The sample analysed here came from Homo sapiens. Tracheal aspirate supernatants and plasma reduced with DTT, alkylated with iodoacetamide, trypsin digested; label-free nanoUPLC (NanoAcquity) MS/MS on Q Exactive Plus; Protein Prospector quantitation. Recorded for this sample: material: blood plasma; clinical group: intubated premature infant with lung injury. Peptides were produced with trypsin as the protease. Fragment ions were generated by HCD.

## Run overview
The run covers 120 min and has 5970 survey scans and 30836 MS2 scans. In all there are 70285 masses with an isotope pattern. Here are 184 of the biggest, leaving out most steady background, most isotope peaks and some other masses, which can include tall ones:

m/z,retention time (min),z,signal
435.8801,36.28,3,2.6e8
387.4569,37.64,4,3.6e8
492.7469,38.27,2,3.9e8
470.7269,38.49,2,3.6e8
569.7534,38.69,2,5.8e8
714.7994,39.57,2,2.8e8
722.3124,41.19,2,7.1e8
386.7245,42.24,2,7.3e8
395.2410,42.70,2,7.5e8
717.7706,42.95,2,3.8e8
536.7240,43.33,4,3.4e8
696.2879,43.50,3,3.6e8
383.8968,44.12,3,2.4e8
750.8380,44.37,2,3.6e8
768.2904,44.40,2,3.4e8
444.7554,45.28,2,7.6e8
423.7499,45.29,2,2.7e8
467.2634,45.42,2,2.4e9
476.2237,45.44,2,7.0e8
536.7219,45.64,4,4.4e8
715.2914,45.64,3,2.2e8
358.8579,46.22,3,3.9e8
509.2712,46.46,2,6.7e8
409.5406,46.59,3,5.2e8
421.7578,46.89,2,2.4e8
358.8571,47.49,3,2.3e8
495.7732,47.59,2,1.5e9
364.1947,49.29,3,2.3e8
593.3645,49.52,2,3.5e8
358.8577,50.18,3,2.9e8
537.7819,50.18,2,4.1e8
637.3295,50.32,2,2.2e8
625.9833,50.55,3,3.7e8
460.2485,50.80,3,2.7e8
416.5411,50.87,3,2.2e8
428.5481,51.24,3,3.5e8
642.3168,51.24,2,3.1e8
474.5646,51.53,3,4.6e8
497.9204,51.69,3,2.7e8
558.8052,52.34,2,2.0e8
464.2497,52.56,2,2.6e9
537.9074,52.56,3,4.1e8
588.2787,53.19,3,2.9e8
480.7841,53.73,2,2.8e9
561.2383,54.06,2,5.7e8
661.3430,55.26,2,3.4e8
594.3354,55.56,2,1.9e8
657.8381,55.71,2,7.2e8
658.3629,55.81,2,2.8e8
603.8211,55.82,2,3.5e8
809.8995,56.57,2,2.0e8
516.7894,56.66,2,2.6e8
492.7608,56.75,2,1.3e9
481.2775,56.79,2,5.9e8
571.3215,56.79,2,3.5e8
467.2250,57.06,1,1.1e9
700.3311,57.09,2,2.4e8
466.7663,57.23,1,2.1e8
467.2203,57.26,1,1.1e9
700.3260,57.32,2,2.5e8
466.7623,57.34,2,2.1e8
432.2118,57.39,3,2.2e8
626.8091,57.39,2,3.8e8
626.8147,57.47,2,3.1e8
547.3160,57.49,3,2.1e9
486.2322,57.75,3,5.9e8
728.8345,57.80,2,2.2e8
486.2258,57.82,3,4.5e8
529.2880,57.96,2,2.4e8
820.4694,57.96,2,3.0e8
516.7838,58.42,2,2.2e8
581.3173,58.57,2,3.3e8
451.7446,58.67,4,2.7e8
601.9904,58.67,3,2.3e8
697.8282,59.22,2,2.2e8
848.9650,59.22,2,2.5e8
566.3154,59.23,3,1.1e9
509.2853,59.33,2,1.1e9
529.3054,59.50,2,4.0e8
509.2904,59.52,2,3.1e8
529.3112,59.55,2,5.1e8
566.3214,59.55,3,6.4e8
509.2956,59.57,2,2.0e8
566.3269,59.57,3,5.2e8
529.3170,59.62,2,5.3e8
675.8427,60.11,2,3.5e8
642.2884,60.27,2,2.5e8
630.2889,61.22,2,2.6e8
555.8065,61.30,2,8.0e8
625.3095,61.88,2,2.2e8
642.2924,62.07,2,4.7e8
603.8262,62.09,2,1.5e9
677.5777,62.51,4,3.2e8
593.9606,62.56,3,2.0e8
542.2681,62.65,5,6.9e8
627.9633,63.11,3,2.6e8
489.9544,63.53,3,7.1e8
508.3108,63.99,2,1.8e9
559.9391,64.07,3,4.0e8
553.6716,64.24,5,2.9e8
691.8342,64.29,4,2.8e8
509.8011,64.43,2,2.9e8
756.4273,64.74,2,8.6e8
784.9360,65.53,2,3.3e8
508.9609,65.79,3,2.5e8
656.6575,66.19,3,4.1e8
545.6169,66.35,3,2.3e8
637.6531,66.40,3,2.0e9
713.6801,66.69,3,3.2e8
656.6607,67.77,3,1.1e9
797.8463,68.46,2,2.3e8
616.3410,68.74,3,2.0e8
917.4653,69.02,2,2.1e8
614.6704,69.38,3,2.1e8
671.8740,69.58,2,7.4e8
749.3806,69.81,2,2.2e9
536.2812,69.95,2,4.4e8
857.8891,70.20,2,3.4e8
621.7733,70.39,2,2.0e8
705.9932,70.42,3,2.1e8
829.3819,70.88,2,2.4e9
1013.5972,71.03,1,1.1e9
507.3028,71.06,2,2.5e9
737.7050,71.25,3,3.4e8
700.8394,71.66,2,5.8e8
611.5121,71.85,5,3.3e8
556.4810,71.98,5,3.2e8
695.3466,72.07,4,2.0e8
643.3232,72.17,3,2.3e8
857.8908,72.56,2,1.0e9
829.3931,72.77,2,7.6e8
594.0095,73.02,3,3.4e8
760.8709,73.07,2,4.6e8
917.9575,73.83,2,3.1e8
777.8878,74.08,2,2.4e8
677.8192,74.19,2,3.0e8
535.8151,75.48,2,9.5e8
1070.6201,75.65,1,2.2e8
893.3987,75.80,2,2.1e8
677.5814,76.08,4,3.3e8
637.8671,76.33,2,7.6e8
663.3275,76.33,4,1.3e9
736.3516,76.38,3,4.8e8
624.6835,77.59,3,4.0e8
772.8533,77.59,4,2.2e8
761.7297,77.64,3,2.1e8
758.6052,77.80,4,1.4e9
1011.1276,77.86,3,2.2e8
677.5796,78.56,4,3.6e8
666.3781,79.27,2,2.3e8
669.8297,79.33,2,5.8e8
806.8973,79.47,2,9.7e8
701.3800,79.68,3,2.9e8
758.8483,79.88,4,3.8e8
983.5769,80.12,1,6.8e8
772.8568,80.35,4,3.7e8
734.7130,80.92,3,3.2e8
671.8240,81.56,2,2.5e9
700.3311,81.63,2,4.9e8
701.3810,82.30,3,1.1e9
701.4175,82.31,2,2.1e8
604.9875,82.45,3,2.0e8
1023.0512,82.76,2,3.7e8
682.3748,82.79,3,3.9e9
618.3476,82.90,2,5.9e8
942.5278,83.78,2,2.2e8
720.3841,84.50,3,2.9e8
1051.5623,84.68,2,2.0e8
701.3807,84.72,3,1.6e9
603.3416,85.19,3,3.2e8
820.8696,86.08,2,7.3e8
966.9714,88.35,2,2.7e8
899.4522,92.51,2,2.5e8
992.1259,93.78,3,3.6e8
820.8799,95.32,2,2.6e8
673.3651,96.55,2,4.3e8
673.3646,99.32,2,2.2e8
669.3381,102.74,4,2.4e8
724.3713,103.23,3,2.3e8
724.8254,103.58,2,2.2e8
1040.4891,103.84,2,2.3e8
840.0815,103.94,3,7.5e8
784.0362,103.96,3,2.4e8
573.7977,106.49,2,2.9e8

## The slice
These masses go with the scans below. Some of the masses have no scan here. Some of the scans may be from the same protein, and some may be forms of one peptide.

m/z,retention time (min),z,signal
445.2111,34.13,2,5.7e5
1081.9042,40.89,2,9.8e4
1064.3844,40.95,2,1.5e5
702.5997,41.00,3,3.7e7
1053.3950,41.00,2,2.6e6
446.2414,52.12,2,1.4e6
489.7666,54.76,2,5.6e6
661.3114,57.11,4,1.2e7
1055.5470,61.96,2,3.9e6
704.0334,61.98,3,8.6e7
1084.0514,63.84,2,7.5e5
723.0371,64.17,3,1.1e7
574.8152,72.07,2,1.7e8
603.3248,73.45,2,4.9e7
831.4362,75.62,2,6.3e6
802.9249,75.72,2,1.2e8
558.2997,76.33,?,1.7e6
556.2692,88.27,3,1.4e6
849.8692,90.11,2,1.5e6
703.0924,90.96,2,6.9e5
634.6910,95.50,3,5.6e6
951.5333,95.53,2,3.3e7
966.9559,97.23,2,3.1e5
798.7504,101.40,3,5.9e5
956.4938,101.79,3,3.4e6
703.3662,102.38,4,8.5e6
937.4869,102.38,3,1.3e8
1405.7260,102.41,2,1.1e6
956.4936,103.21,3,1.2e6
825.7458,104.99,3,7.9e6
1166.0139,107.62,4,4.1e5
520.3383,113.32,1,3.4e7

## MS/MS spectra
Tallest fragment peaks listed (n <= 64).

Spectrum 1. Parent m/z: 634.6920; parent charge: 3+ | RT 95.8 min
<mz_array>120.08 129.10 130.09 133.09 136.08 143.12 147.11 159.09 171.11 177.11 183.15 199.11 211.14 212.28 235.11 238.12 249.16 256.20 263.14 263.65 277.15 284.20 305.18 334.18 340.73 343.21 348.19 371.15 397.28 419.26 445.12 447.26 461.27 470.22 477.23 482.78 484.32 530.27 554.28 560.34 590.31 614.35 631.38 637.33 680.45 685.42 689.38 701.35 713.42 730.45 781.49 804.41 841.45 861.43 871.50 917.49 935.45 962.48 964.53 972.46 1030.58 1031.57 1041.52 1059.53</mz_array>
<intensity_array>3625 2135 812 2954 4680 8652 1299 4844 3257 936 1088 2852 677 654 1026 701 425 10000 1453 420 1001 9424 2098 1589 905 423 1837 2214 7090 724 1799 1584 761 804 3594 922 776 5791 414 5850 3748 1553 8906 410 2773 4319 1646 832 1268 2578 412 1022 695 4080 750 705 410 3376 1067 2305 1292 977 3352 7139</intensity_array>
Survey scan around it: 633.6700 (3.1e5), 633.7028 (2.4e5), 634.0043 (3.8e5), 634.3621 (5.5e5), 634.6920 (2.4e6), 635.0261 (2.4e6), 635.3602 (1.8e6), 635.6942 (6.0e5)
Rank 1: (cam)-LLIYAVLPTGDVIGDSAK
Assignment confidence: 90%
From: Alpha-2-macroglobulin (A2M, P01023)
Fragment matches:
129.10 y1-H2O
130.09 y1-NH3
136.08 imm. Y
143.12 a1
147.11 y1
171.11 b1
183.15 internal LP-CO
199.11 internal PT
211.14 internal LP
235.11 internal YA
249.16 internal IY-CO
256.20 a2
277.15 internal IY
284.20 b2
305.18 y3
334.18 internal YAV
348.19 internal IYA
371.15 internal PTGD
397.28 b3
447.26 internal IYAV
461.27 internal LIYA
470.22 internal PTGDV
477.23 y5
530.27 y11^2
560.34 b4
590.31 y6
631.38 b5
689.38 y7
730.45 b6
804.41 y8
861.43 y9
962.48 y10
1041.52 y11-H2O
1059.53 y11

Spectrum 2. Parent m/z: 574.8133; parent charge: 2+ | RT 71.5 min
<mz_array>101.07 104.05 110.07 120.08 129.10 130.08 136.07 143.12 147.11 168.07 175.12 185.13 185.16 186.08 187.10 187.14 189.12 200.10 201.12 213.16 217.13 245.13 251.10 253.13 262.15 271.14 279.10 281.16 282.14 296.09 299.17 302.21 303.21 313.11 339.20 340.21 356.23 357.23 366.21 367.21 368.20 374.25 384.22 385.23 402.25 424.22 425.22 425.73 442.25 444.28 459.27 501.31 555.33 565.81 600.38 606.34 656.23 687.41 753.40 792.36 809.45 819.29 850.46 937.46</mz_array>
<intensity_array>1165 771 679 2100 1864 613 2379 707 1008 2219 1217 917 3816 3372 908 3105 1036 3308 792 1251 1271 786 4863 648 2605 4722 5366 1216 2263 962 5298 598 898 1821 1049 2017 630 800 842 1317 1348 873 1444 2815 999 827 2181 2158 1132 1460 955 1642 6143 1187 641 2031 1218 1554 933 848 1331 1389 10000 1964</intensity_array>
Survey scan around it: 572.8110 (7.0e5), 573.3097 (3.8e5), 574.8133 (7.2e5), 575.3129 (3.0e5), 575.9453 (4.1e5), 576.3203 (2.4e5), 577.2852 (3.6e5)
Rank 1: QGIPFFGQVR
Assignment confidence: 99%
From: Alpha-2-macroglobulin (A2M, P01023)
Fragment matches:
101.07 a1
120.08 imm. F
281.16 b3-H2O
282.14 b3-NH3
299.17 b3
402.25 y3
425.73 y7^2
459.27 y4
565.81 parent-H2O^2
606.34 y5
753.40 y6
850.46 y7

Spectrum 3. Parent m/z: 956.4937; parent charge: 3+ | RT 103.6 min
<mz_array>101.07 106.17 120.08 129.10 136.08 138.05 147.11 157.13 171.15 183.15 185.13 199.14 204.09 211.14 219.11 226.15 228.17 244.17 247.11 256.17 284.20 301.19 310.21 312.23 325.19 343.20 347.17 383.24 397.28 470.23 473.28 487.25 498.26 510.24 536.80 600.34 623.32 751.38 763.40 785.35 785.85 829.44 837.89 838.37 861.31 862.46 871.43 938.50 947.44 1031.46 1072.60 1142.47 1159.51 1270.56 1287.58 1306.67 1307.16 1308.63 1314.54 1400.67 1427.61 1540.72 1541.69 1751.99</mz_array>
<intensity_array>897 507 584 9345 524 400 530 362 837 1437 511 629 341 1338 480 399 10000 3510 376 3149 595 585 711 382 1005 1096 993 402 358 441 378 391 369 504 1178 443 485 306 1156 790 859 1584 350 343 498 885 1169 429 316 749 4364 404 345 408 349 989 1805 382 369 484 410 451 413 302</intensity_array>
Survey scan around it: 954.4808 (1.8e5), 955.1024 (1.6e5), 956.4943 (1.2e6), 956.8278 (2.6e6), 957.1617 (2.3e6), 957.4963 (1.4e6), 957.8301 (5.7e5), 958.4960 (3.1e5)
Rank 1: (cam)-VVSMDENFHPLNELIPLVYIQDPK
Assignment confidence: 40%
From: Alpha-2-macroglobulin (A2M, P01023), if the peptide is right
Fragment matches:
101.07 imm. Q
120.08 imm. F
129.10 a1
136.08 imm. Y
147.11 y1
183.15 internal PL-CO
211.14 internal PL
226.15 y2-H2O
228.17 a2
244.17 y2
256.17 b2
310.21 internal PLV
325.19 b3-H2O
343.20 b3
473.28 internal PLVY
487.25 y4
536.80 y9^2
600.34 y5
763.40 y6
785.35 b13^2
785.85 b13^2 M+1
862.46 y7
1072.60 y9
1306.67 y22^2
1751.99 y15

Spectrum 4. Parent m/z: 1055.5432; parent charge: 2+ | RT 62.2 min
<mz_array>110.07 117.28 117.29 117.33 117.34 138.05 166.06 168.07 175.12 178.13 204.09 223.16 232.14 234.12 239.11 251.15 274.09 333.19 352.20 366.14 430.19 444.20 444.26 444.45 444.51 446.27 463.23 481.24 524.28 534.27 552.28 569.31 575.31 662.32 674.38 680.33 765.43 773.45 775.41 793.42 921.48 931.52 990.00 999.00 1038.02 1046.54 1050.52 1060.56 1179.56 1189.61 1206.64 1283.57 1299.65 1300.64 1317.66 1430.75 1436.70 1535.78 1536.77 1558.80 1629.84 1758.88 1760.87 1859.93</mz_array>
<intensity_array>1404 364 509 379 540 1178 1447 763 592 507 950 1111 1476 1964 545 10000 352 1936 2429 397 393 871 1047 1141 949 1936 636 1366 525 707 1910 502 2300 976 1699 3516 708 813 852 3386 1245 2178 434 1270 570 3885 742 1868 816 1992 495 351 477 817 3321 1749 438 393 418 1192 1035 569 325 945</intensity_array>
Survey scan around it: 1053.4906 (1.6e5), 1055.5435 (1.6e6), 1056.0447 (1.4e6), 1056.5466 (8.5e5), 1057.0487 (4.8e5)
Rank 1: LHTEAQIQEEGTVVELTGR
Assignment confidence: 99%
From: Alpha-2-macroglobulin (A2M, P01023)
Fragment matches:
110.07 imm. H
175.12 y1
223.16 a2
232.14 y2
239.11 internal HT
251.15 b2
333.19 y3
352.20 b3
430.19 internal TEAQ
446.27 y4
463.23 b4-H2O
481.24 b4
524.28 a5
534.27 b5-H2O
552.28 b5
575.31 y5
662.32 b6-H2O
674.38 y6
680.33 b6
765.43 a7
773.45 y7
775.41 b7-H2O
793.42 b7
921.48 b8
931.52 y9
990.00 y18-H2O^2
999.00 y18^2
1046.54 parent-H2O^2
1050.52 b9
1060.56 y10
1179.56 b10
1189.61 y11
1299.65 y12-H2O
1300.64 y12-NH3
1317.66 y12
1430.75 y13
1436.70 b13
1535.78 b14
1536.77 b14 M+1
1558.80 y14
1629.84 y15
1758.88 y16
1760.87 b16-NH3
1859.93 y17

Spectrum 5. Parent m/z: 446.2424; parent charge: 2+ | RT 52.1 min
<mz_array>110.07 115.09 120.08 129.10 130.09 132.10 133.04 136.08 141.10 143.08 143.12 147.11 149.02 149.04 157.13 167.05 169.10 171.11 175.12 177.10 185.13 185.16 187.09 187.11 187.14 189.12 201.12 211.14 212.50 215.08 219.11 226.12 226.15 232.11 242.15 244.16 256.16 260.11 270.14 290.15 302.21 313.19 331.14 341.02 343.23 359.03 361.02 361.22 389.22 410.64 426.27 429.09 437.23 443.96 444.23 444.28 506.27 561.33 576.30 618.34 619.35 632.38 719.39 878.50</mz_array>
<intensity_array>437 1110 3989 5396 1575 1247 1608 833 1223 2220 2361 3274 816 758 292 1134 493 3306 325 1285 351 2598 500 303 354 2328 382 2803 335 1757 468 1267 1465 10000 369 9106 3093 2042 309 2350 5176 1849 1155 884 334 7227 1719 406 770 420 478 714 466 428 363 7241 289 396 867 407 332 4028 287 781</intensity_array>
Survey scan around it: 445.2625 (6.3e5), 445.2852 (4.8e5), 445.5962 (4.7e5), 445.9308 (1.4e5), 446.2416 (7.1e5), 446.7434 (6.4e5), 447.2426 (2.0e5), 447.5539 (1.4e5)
Rank 1: C(cam)VAFAVPK
Assignment confidence: 98%
From: Alpha-2-macroglobulin (A2M, P01023)
Fragment matches:
120.08 imm. F
129.10 y1-H2O
130.09 y1-NH3
133.04 a1
147.11 y1
226.15 y2-H2O
232.11 a2
244.16 y2
260.11 b2
290.15 internal AFA
331.14 b3
343.23 y3
389.22 internal VAFA
437.23 parent-H2O^2
561.33 y5
632.38 y6

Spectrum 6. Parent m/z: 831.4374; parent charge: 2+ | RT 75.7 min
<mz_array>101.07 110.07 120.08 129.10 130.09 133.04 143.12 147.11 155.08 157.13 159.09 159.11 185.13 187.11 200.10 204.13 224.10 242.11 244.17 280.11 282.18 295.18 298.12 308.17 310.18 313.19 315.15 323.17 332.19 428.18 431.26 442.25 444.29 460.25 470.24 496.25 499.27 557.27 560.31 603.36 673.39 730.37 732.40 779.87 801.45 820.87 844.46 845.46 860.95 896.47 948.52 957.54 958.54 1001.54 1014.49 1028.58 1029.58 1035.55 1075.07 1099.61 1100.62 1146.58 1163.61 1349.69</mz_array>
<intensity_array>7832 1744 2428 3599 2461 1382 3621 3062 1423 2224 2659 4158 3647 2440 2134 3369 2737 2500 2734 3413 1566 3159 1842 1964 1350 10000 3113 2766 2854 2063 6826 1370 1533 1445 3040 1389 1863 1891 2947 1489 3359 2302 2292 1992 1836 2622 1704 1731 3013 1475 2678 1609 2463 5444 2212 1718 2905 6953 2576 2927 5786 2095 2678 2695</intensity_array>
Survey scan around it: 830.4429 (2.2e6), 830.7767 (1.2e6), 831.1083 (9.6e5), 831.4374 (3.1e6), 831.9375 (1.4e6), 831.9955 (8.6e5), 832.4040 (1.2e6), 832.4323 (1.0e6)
Rank 1: unidentified

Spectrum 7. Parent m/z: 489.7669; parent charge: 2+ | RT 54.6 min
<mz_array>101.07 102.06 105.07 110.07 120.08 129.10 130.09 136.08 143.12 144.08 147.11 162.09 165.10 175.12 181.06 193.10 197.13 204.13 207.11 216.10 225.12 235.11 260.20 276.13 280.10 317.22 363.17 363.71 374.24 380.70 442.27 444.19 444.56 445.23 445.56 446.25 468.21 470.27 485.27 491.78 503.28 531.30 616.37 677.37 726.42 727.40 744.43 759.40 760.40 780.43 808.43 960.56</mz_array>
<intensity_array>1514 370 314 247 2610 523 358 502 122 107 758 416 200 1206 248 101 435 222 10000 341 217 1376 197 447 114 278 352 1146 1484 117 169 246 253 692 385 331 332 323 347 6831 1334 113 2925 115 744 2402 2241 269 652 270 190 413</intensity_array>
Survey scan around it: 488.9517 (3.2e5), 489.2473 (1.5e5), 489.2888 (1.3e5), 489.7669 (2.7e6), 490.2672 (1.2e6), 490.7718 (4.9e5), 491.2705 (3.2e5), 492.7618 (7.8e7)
Rank 1: SFQLEGGLK
Assignment confidence: 99%
From: Alpha-2-macroglobulin (A2M, P01023)
Fragment matches:
101.07 imm. Q
102.06 imm. E
120.08 imm. F
129.10 y1-H2O
130.09 y1-NH3
147.11 y1
207.11 a2
235.11 b2
260.20 y2
276.13 internal FQ
317.22 y3
363.17 b3
363.71 y7-H2O^2
374.24 y4
446.25 y8^2
485.27 y5-H2O
503.28 y5
616.37 y6
726.42 y7-H2O
727.40 y7-NH3
744.43 y7

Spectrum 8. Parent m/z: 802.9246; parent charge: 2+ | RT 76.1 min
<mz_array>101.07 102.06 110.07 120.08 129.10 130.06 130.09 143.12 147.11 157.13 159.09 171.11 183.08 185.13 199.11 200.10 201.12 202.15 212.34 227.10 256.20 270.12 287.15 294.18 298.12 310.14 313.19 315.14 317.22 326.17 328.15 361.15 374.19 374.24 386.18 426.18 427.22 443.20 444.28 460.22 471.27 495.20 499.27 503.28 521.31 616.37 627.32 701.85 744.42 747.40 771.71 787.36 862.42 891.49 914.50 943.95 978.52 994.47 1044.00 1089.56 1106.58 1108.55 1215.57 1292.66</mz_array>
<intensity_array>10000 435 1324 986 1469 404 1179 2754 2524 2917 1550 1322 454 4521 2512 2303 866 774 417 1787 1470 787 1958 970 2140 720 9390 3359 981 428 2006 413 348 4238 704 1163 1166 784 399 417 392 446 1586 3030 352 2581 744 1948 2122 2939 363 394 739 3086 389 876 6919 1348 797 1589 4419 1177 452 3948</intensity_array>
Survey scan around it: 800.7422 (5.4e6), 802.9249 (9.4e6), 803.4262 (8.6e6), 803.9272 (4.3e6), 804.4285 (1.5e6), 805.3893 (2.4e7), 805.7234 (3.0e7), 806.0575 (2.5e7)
Against scan 7, this peptide measures about 626.32 Da heavier. The peaks in common include scan 7's y1, y3, y4, y5, y6 and y7.
Rank 1: IAQWQSFQLEGGLK
Assignment confidence: 99%
From: Alpha-2-macroglobulin (A2M, P01023)
Fragment matches:
101.07 imm. Q
102.06 imm. E
120.08 imm. F
129.10 y1-H2O
130.09 y1-NH3
143.12 internal GL-CO
147.11 y1
157.13 a2
159.09 imm. W
171.11 internal GL
185.13 b2
200.10 internal AQ
287.15 internal QW-CO
313.19 b3
315.14 internal QW
317.22 y3
374.24 y4
386.18 internal AQW
443.20 internal QWQ
471.27 a4
499.27 b4
503.28 y5
616.37 y6
627.32 b5
701.85 y12-H2O^2
744.42 y7
891.49 y8
978.52 y9
1089.56 y10-NH3
1106.58 y10
1292.66 y11

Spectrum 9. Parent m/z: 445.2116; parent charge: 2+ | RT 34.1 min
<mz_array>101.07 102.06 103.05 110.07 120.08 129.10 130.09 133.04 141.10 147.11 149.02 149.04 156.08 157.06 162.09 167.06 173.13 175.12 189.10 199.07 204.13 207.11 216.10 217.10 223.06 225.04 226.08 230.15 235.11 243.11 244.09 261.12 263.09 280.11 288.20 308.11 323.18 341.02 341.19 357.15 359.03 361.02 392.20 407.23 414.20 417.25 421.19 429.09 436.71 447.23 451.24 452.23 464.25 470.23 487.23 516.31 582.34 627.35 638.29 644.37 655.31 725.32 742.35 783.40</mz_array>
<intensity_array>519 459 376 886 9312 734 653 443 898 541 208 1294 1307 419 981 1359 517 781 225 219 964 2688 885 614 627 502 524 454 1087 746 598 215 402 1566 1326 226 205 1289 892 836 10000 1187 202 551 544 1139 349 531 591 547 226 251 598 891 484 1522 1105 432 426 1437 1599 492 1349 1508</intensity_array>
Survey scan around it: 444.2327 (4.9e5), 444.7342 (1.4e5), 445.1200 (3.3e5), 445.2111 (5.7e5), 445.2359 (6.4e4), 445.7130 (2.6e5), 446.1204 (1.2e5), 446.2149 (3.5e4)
Rank 1: FSGQLNSH
Assignment confidence: 99%
From: Alpha-2-macroglobulin (A2M, P01023)
Fragment matches:
101.07 imm. Q
110.07 imm. H
120.08 imm. F
156.08 y1
207.11 a2
217.10 b2-H2O
235.11 b2
243.11 y2
357.15 y3
452.23 y4-H2O
470.23 y4
638.29 y6-NH3
655.31 y6
725.32 y7-NH3
742.35 y7

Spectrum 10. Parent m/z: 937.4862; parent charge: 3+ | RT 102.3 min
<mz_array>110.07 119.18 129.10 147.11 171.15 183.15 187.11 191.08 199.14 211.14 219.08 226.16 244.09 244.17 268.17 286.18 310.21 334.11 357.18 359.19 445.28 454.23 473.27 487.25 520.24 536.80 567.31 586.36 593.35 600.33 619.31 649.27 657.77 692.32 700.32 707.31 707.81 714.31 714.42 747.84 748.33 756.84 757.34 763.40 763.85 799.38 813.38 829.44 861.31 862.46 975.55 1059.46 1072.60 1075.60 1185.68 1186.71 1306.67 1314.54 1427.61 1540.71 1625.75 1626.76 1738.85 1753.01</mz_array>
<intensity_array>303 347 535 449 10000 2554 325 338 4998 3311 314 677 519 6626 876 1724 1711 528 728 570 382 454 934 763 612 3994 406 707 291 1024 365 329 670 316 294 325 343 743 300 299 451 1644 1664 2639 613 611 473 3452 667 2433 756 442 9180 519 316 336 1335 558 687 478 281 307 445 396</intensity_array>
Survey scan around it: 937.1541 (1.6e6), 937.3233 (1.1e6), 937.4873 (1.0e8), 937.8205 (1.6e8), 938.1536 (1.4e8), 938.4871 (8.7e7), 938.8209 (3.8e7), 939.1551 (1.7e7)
Rank 1: VVSMDENFHPLNELIPLVYIQDPK
Assignment confidence: 99%
From: Alpha-2-macroglobulin (A2M, P01023)
Fragment matches:
110.07 imm. H
129.10 y1-H2O
147.11 y1
171.15 a2
183.15 internal PL-CO
187.11 internal VS
191.08 internal SM-CO
199.14 b2
211.14 internal PL
219.08 internal SM
226.16 y2-H2O
244.09 internal EN
244.17 y2
268.17 b3-H2O
286.18 b3
310.21 internal PLV
334.11 internal SMD
357.18 internal LNE
359.19 y3
454.23 internal PLNE
473.27 internal PLVY
487.25 y4
520.24 internal YIQD
536.80 y9^2
567.31 internal PLNEL
586.36 internal PLVYI
593.35 y10^2
600.33 y5
692.32 b12^2
714.42 internal PLVYIQ
747.84 b13-H2O^2
748.33 b13-NH3^2
756.84 b13^2
757.34 b13^2 M+1
763.40 y6
813.38 b14^2
862.46 y7
975.55 y8
1059.46 b9
1072.60 y9
1185.68 y10
1625.75 b14
1626.76 b14 M+1
1738.85 b15

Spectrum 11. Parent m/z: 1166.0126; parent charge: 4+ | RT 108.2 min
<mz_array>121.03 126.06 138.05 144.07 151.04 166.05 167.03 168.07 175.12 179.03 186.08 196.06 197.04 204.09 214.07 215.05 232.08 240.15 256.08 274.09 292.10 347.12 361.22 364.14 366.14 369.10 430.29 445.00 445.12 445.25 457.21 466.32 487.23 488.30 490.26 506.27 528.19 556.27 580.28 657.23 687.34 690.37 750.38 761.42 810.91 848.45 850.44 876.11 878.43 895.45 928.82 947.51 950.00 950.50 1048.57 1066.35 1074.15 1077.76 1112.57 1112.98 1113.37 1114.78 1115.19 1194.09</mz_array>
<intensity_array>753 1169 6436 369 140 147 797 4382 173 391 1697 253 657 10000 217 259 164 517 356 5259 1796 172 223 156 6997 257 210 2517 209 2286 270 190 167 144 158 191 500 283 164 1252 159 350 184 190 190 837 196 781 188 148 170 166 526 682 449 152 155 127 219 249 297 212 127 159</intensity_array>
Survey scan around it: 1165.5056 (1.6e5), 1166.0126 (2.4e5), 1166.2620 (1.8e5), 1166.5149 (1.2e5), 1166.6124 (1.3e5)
Rank 1: not identified

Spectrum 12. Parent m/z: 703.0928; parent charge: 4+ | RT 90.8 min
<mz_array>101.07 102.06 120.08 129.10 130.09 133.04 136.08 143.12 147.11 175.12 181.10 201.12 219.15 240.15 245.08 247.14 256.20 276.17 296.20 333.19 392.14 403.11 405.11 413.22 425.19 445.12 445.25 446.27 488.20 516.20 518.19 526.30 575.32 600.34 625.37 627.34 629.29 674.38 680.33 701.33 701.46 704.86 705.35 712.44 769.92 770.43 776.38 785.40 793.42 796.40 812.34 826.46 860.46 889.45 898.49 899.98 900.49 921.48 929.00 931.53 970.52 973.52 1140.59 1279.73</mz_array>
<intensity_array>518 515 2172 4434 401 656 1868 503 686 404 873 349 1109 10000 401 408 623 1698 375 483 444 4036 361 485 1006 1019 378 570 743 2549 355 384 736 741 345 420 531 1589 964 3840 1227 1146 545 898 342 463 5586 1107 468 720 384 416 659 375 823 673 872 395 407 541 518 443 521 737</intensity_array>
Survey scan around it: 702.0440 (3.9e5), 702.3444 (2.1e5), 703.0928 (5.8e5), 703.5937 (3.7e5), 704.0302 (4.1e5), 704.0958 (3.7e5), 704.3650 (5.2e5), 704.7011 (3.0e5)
Rank 1: EYEM(ox)KLHTEAQIQ(deam)EEGTVVELTGR selected as M+2
Assignment confidence: 40%
Next best: EYEM(ox)KLHTEAQ(deam)IQEEGTVVELTGR selected as M+2 35%; EYEM(ox)KLHTEAQIQEEGTVVELTGR selected as M+3 10%
Deamidation and a 13C precursor both add about 1 Da.
From: Alpha-2-macroglobulin (A2M, P01023)
Fragment matches, taking the likeliest candidate:
101.07 imm. Q
102.06 a1
136.08 imm. Y
175.12 y1
333.19 y3
446.27 y4
575.32 y5
674.38 y6
931.53 y9

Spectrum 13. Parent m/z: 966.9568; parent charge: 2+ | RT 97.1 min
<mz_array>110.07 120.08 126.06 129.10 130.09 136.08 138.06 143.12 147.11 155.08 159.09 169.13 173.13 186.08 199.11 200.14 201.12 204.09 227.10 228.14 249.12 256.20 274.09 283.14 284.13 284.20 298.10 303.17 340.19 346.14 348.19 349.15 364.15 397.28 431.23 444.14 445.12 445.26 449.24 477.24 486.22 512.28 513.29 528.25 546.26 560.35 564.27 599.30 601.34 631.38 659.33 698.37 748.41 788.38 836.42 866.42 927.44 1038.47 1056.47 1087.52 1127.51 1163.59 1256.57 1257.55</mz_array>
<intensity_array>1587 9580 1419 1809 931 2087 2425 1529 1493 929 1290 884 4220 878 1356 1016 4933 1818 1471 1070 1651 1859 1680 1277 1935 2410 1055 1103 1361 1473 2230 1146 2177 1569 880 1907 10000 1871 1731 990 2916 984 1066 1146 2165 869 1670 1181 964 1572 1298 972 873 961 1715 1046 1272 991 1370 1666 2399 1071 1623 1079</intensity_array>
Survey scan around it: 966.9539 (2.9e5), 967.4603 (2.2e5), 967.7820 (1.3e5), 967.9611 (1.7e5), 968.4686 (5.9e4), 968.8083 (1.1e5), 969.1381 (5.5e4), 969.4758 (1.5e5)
Rank 1: SLFTDLEAENDVLHC(cam)VA
Assignment confidence: 99%
From: Alpha-2-macroglobulin (A2M, P01023)
Fragment matches:
110.07 imm. H
120.08 imm. F
173.13 a2
201.12 b2
346.14 internal FTD-H2O
348.19 b3
349.15 y3
364.15 internal FTD
431.23 b4-H2O
449.24 b4
477.24 internal LFTD
486.22 y4
546.26 b5-H2O
564.27 b5
599.30 y5
659.33 b6-H2O
698.37 y6
788.38 b7-H2O
927.44 y8
1038.47 y9-H2O
1056.47 y9
1127.51 y10
1256.57 y11

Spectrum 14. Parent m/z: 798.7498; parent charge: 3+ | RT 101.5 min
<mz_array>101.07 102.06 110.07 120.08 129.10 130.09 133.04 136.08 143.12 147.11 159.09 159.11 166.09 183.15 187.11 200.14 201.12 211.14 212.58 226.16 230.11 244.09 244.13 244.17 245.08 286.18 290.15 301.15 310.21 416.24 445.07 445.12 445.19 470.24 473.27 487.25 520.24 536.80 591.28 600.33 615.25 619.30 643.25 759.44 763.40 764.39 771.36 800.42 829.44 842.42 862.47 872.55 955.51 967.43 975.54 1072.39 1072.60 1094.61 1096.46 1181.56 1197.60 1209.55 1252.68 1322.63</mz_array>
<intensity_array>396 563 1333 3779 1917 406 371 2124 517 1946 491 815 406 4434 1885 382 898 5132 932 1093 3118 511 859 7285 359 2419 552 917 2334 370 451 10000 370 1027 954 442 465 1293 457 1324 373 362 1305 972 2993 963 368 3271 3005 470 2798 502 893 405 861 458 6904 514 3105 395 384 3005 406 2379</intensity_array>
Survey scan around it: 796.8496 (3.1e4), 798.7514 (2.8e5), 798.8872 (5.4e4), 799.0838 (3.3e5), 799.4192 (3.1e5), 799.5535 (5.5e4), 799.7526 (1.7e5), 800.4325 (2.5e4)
Relative to scan 10, the neutral mass is about 416.21 Da lighter. The peaks in common include scan 10's y2, y4, y5, y6, y7, y8, y9 and y9^2. Moved by the same mass: that scan's b9 to 643.25 (b5 here), b14 to 1209.55 (b10 here), b15 to 1322.63 (b11 here).
Rank 1: DENFHPLNELIPLVYIQDPK
Assignment confidence: 99%
From: Alpha-2-macroglobulin (A2M, P01023)
Fragment matches:
101.07 imm. Q
102.06 imm. E
110.07 imm. H
120.08 imm. F
129.10 y1-H2O
130.09 y1-NH3
136.08 imm. Y
147.11 y1
183.15 internal PL-CO
211.14 internal PL
226.16 y2-H2O
244.09 internal EN
244.13 y4^2
244.17 y2
245.08 b2
310.21 internal PLV
473.27 internal PLVY
487.25 y4
520.24 internal YIQD
536.80 y9^2
600.33 y5
615.25 a5
643.25 b5
763.40 y6
862.47 y7
967.43 b8
975.54 y8
1072.60 y9
1096.46 b9
1181.56 a10
1209.55 b10
1322.63 b11

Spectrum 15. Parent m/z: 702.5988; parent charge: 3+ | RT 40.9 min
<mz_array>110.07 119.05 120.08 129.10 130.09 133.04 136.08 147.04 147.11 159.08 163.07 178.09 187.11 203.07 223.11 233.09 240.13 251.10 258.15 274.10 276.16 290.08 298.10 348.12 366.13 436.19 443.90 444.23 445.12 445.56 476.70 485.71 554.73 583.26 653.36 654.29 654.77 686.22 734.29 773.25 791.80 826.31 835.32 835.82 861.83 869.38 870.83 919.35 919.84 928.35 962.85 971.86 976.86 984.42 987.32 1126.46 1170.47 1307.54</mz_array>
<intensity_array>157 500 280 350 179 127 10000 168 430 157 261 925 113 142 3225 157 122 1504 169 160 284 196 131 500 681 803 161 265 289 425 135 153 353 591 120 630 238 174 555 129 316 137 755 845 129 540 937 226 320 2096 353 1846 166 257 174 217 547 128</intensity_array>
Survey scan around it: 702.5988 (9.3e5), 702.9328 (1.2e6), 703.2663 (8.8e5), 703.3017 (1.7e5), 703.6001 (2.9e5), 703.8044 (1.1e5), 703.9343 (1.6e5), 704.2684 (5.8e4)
Rank 1: YSDASDC(cam)HGEDSQAFC(cam)EK
Assignment confidence: 99%
From: Alpha-2-macroglobulin (A2M, P01023)
Fragment matches:
110.07 imm. H
120.08 imm. F
129.10 y1-H2O
130.09 y1-NH3
133.04 imm. C(cam)
136.08 imm. Y
147.11 y1
159.08 internal AS
203.07 internal SD
223.11 a2
233.09 b2-H2O
251.10 b2
258.15 y2-H2O
274.10 internal SDA
276.16 y2
290.08 internal C(cam)E
298.10 internal C(cam)H
348.12 b3-H2O
366.13 b3
436.19 y3
583.26 y4
654.29 y5
734.29 y12^2
791.80 y13^2
826.31 y14-H2O^2
835.32 y14^2
835.82 y14^2 M+1
861.83 y15-H2O^2
869.38 y7
870.83 y15^2
919.35 y16-H2O^2
919.84 y16-NH3^2
928.35 y16^2
962.85 y17-H2O^2
971.86 y17^2
984.42 y8
1170.47 y10
1307.54 y11

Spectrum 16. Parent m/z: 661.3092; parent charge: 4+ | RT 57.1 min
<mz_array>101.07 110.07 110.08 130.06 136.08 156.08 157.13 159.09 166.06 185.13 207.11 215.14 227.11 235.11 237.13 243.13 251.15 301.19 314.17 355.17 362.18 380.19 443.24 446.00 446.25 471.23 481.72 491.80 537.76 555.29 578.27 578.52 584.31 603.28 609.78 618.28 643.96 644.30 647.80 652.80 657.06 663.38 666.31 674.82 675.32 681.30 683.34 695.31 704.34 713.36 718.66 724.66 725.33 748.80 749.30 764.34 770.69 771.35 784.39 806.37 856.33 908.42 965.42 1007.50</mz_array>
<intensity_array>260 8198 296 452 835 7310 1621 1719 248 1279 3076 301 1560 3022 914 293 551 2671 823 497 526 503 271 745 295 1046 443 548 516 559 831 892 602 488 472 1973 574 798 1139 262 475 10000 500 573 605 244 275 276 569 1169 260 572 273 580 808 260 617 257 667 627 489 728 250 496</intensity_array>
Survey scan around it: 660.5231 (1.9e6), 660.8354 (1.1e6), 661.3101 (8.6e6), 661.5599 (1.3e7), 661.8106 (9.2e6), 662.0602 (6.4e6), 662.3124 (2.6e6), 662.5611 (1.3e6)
Rank 1: SFVHLEPMSHELPC(cam)GHTQTVQAH
Assignment confidence: 99%
From: Alpha-2-macroglobulin (A2M, P01023)
Fragment matches:
101.07 imm. Q
110.07 imm. H
156.08 y1
207.11 a2
215.14 internal LE-CO
227.11 y2
235.11 b2
237.13 internal VH
243.13 internal LE
251.15 internal HL
355.17 y3
362.18 internal HLE-H2O
380.19 internal HLE
443.24 a4
471.23 b4
555.29 y5
584.31 b5
618.28 y11^2
643.96 y17^3
644.30 y17^3 M+1
647.80 b11^2
657.06 parent-NH3^4
666.31 y6-NH3
674.82 y12^2
675.32 y12^2 M+1
683.34 y6
695.31 internal PMSHEL
704.34 b12^2
713.36 b6
724.66 y19^3
784.39 y7
965.42 y17^2

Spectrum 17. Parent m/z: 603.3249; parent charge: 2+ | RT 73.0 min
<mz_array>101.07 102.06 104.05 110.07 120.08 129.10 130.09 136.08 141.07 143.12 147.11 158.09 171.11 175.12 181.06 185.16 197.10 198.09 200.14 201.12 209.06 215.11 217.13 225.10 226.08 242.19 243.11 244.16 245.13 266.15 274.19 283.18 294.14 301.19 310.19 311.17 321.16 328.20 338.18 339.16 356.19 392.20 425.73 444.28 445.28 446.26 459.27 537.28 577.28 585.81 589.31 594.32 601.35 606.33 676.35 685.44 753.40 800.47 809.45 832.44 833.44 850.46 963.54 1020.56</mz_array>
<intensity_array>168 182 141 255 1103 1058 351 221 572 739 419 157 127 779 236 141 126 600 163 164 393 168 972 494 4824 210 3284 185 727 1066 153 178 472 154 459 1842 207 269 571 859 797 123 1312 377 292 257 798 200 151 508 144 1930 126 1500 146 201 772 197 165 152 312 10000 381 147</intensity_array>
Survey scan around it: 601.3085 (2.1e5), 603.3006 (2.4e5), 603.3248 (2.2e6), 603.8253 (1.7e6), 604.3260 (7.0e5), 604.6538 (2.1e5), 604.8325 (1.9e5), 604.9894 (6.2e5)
Relative to scan 2, the neutral mass is about 57.02 Da heavier. Recurring here: that scan's y4, y5, y6, y7 and y7^2. Moved by the same mass: scan 2's b3 to 356.19.
Rank 1: (cam)-QGIPFFGQVR
Assignment confidence: 80%
From: Alpha-2-macroglobulin (A2M, P01023), if the peptide is right
Fragment matches:
101.07 imm. Q
120.08 imm. F
143.12 internal GI-CO
158.09 a1
171.11 internal GI
175.12 y1
215.11 a2
217.13 internal PF-CO
225.10 b2-H2O
226.08 b2-NH3
243.11 b2
245.13 internal PF
274.19 y2
328.20 a3
338.18 b3-H2O
339.16 b3-NH3
356.19 b3
392.20 internal PFF
425.73 y7^2
459.27 y4
589.31 y5-NH3
594.32 parent-H2O^2
606.33 y5
676.35 internal PFFGQV
753.40 y6
833.44 y7-NH3
850.46 y7
963.54 y8
1020.56 y9

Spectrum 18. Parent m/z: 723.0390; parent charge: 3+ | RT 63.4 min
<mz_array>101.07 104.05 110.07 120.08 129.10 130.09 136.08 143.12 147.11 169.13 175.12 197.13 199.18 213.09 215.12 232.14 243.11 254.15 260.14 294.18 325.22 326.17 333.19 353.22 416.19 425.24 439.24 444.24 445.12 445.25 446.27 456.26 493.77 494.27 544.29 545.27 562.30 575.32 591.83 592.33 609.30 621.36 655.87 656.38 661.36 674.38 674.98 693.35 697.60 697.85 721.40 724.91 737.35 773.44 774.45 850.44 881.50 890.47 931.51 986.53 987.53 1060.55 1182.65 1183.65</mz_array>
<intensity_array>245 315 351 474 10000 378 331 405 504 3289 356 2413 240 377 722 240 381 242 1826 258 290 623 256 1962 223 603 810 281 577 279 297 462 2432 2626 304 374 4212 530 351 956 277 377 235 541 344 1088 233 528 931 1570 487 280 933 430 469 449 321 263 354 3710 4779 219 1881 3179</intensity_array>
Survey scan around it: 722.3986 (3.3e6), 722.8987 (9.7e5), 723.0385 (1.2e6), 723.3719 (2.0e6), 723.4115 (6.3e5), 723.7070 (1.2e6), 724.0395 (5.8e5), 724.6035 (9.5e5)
Rank 1: (cam)-LHTEAQIQEEGTVVELTGR
Assignment confidence: 30%
Next best: LH(cam)TEAQIQEEGTVVELTGR 5%
The doubt is over which residue is modified.
From: Alpha-2-macroglobulin (A2M, P01023), if the peptide is right
Fragment matches, taking the likeliest candidate:
101.07 imm. Q
110.07 imm. H
143.12 a1
175.12 y1
232.14 y2
333.19 y3
446.27 y4
545.27 b9-H2O^2
575.32 y5
609.30 b5
656.38 y6-H2O
674.38 y6
737.35 b6
773.44 y7
850.44 b7
931.51 y9
1060.55 y10

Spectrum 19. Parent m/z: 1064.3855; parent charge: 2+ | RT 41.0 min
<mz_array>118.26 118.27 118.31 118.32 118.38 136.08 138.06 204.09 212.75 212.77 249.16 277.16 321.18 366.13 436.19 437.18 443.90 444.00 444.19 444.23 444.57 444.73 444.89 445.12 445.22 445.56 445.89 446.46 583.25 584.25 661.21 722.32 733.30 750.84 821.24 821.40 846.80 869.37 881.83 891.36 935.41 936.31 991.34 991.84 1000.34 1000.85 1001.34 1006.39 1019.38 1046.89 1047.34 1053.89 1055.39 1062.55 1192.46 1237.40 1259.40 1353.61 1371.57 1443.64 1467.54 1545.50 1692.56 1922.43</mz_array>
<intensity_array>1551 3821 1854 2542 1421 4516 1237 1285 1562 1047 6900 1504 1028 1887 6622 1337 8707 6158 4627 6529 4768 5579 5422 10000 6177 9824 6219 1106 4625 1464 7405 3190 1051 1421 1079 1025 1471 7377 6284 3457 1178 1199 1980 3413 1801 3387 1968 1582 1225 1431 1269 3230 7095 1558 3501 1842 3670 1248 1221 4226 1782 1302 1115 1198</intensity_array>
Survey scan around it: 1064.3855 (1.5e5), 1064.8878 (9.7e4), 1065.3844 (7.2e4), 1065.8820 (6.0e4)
Rank 1: YSDASDC(cam)HGEDSQAFC(cam)EK and a sodium ion in place of a proton (+21.982 Da), position not fixed by the fragments
Assignment confidence: 40%
From: Alpha-2-macroglobulin (A2M, P01023), if the peptide is right
Fragment matches:
136.08 imm. Y
366.13 b3
436.19 y3
583.25 y4
661.21 b6
821.24 b7
846.80 b15^2
869.37 y7
881.83 y15^2
991.34 b17^2
991.84 b17^2 M+1
1055.39 parent-H2O^2
1259.40 b11
1467.54 y12
1545.50 b14
1692.56 b15

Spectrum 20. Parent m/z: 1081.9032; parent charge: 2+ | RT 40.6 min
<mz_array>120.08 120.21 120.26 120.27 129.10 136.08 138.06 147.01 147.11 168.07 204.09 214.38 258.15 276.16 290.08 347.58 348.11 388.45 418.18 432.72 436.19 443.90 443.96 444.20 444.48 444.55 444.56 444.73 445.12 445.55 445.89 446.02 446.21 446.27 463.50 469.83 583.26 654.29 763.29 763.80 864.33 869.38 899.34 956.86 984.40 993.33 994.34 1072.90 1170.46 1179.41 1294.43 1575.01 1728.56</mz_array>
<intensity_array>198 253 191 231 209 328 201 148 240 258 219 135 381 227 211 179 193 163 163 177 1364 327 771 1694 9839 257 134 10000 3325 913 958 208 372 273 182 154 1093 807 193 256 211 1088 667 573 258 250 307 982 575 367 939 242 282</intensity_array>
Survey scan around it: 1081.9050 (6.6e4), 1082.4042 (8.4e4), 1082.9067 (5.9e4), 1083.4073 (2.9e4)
Rank 1: none found

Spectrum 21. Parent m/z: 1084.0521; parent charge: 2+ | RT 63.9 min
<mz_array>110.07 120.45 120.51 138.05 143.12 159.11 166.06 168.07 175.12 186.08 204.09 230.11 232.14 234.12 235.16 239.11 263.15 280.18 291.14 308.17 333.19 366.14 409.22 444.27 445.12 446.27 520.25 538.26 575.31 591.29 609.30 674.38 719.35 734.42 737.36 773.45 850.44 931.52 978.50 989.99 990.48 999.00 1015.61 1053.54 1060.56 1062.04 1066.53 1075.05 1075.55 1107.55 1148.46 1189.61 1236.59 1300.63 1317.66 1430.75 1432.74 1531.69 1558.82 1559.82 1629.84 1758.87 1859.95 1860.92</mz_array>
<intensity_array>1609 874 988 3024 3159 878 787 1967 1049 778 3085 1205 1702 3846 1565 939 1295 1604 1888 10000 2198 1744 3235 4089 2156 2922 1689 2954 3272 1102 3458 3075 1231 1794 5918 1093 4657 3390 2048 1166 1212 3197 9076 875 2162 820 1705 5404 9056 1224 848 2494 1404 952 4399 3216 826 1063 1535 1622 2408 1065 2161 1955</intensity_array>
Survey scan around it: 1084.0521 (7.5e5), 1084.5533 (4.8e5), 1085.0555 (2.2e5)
Relative to scan 4, this peptide measures about 57.02 Da heavier. The peaks in common include that scan's y11, y12, y13, y14, y15, y16, y17 and y18^2. Moved by the same mass: scan 4's b2 to 308.17, b3 to 409.22, b4 to 538.26, b5 to 609.30, b6 to 737.36.
Rank 1: (cam)-LHTEAQIQEEGTVVELTGR
Assignment confidence: 80%
Next best: LH(cam)TEAQIQEEGTVVELTGR 5%
The doubt is over which residue is modified.
From: Alpha-2-macroglobulin (A2M, P01023)
Fragment matches, taking the likeliest candidate:
110.07 imm. H
143.12 a1
175.12 y1
232.14 y2
239.11 internal HT
280.18 a2
308.17 b2
333.19 y3
409.22 b3
446.27 y4
520.25 b4-H2O
538.26 b4
575.31 y5
591.29 b5-H2O
609.30 b5
674.38 y6
719.35 b6-H2O
737.36 b6
773.45 y7
850.44 b7
931.52 y9
978.50 b8
989.99 y18-H2O^2
990.48 y18-NH3^2
999.00 y18^2
1060.56 y10
1075.05 parent-H2O^2
1075.55 parent-NH3^2
1107.55 b9
1189.61 y11
1236.59 b10
1300.63 y12-NH3
1317.66 y12
1430.75 y13
1558.82 y14
1559.82 y14 M+1
1629.84 y15
1758.87 y16
1859.95 y17

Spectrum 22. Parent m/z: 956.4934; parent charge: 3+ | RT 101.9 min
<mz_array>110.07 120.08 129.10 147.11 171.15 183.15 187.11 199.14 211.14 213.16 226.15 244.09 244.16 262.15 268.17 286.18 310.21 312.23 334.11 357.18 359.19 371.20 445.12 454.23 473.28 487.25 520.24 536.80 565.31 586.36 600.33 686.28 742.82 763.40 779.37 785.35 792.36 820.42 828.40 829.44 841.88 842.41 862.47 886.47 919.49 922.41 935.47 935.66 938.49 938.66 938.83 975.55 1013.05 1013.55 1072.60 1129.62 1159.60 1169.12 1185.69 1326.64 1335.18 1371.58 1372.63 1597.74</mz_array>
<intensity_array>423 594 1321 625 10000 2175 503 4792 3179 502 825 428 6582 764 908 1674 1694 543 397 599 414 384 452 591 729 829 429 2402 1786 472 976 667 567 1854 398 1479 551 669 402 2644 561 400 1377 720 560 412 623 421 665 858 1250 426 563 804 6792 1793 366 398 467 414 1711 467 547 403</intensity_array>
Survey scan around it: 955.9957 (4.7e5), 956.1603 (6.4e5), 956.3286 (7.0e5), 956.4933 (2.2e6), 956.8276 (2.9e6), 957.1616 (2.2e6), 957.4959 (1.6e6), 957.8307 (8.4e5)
Rank 1: VVSMDENFH(cam)PLNELIPLVYIQDPK
Assignment confidence: 35%
Next best: VVSMDENFHPLNE(cam)LIPLVYIQDPK 10%; VVSMDE(cam)NFHPLNELIPLVYIQDPK 10%; VVSMD(cam)ENFHPLNELIPLVYIQDPK 10%
The doubt is over which residue is modified.
From: Alpha-2-macroglobulin (A2M, P01023), if the peptide is right
Fragment matches, taking the likeliest candidate:
110.07 imm. H
120.08 imm. F
129.10 y1-H2O
147.11 y1
171.15 a2
183.15 internal PL-CO
187.11 internal VS
199.14 b2
211.14 internal PL
213.16 internal LV
226.15 y2-H2O
244.09 internal EN
244.16 y2
268.17 b3-H2O
286.18 b3
310.21 internal PLV
334.11 internal SMD
357.18 internal LNE
359.19 y3
454.23 internal PLNE
473.28 internal PLVY
487.25 y4
520.24 internal YIQD
536.80 y9^2
586.36 internal PLVYI
600.33 y5
763.40 y6
785.35 b13^2
862.47 y7
975.55 y8
1072.60 y9
1185.69 y10
1335.18 y22^2

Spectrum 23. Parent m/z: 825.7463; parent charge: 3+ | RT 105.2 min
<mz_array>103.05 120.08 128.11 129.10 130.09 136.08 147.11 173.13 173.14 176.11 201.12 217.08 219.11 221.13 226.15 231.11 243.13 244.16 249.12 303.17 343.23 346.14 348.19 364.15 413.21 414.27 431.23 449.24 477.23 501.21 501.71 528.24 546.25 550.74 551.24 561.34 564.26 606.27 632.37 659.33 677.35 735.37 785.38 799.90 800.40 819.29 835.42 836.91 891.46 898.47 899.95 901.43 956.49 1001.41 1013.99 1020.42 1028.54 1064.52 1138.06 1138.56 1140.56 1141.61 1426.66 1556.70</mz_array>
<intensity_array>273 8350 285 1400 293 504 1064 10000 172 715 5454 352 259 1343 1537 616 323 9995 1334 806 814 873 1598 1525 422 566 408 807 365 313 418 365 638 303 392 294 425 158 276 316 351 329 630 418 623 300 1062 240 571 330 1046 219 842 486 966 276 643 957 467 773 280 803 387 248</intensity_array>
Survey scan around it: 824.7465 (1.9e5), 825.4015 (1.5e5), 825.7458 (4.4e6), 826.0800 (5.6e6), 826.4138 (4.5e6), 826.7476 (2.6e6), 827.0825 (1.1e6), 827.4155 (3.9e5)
Against scan 13, this peptide measures about 542.32 Da heavier. The peaks in common include that scan's b2, b3, b4 and b5. Moved by the same mass: scan 13's y4 to 1028.54 (y9 here), y5 to 1141.61 (y10 here).
Rank 1: SLFTDLEAENDVLHC(cam)VAFAVPK
Assignment confidence: 99%
From: Alpha-2-macroglobulin (A2M, P01023)
Fragment matches:
120.08 imm. F
129.10 y1-H2O
130.09 y1-NH3
147.11 y1
173.13 a2
201.12 b2
217.08 internal TD
219.11 internal AF
221.13 internal FT-CO
226.15 y2-H2O
231.11 internal FT-H2O
243.13 internal LE
244.16 y2
249.12 internal FT
343.23 y3
346.14 internal FTD-H2O
348.19 b3
364.15 internal FTD
414.27 y4
431.23 b4-H2O
449.24 b4
477.23 internal LFTD
546.25 b5-H2O
561.34 y5
564.26 b5
632.37 y6
659.33 b6-H2O
677.35 b6
735.37 y13^2
799.90 y14^2
800.40 y14^2 M+1
835.42 y15^2
899.95 y16^2
956.49 y17^2
1013.99 y18^2
1028.54 y9
1064.52 y19^2
1138.06 y20^2
1138.56 y20^2 M+1
1141.61 y10

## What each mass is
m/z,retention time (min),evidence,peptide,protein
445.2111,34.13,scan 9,FSGQLNSH,A2M
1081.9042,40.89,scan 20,unlabelled,-
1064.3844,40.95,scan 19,"YSDASDC(cam)HGEDSQAFC(cam)EK plus a sodium ion in place of a proton (+21.982 Da), site not determined (only a guess)","A2M, if the peptide is right"
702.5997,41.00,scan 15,YSDASDC(cam)HGEDSQAFC(cam)EK,A2M
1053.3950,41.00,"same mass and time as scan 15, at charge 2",YSDASDC(cam)HGEDSQAFC(cam)EK,A2M
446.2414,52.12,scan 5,C(cam)VAFAVPK,A2M
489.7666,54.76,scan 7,SFQLEGGLK,A2M
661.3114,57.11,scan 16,SFVHLEPMSHELPC(cam)GHTQTVQAH,A2M
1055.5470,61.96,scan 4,LHTEAQIQEEGTVVELTGR,A2M
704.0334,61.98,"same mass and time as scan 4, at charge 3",LHTEAQIQEEGTVVELTGR,A2M
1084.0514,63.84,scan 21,(cam)-LHTEAQIQEEGTVVELTGR (site uncertain),A2M
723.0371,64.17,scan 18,(cam)-LHTEAQIQEEGTVVELTGR (only a guess),"A2M, if the peptide is right"
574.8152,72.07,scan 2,QGIPFFGQVR,A2M
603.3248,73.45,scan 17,(cam)-QGIPFFGQVR (uncertain),"A2M, if the peptide is right"
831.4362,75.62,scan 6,unlabelled,-
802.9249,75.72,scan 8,IAQWQSFQLEGGLK,A2M
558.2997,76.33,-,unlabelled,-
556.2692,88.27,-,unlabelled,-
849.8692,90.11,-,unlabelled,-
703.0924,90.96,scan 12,EYEM(ox)KLHTEAQIQ(deam)EEGTVVELTGR selected as M+2 (uncertain),A2M
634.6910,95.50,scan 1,(cam)-LLIYAVLPTGDVIGDSAK,A2M
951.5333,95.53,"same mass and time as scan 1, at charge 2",(cam)-LLIYAVLPTGDVIGDSAK,A2M
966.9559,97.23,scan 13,SLFTDLEAENDVLHC(cam)VA,A2M
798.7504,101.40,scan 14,DENFHPLNELIPLVYIQDPK,A2M
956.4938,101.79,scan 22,VVSMDENFH(cam)PLNELIPLVYIQDPK (only a guess),"A2M, if the peptide is right"
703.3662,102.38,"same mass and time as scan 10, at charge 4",VVSMDENFHPLNELIPLVYIQDPK,A2M
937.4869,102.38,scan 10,VVSMDENFHPLNELIPLVYIQDPK,A2M
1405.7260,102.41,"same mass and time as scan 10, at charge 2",VVSMDENFHPLNELIPLVYIQDPK,A2M
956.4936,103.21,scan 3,(cam)-VVSMDENFHPLNELIPLVYIQDPK (only a guess),"A2M, if the peptide is right"
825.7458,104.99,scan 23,SLFTDLEAENDVLHC(cam)VAFAVPK,A2M
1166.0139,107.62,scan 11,unlabelled,-
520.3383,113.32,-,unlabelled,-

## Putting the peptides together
- Scans 1, 2, 4, 5, 7, 8, 9, 10, 12, 13, 14, 15, 16, 21 and 23: 14 peptides of Alpha-2-macroglobulin (A2M, P01023). These scans cover residues 72-93, 148-171, 175-188, 272-297, 315-338, 361-370, 457-479 and 540-557 of its 1474 residues. Scans 3, 17, 18, 19 and 22 may belong here too.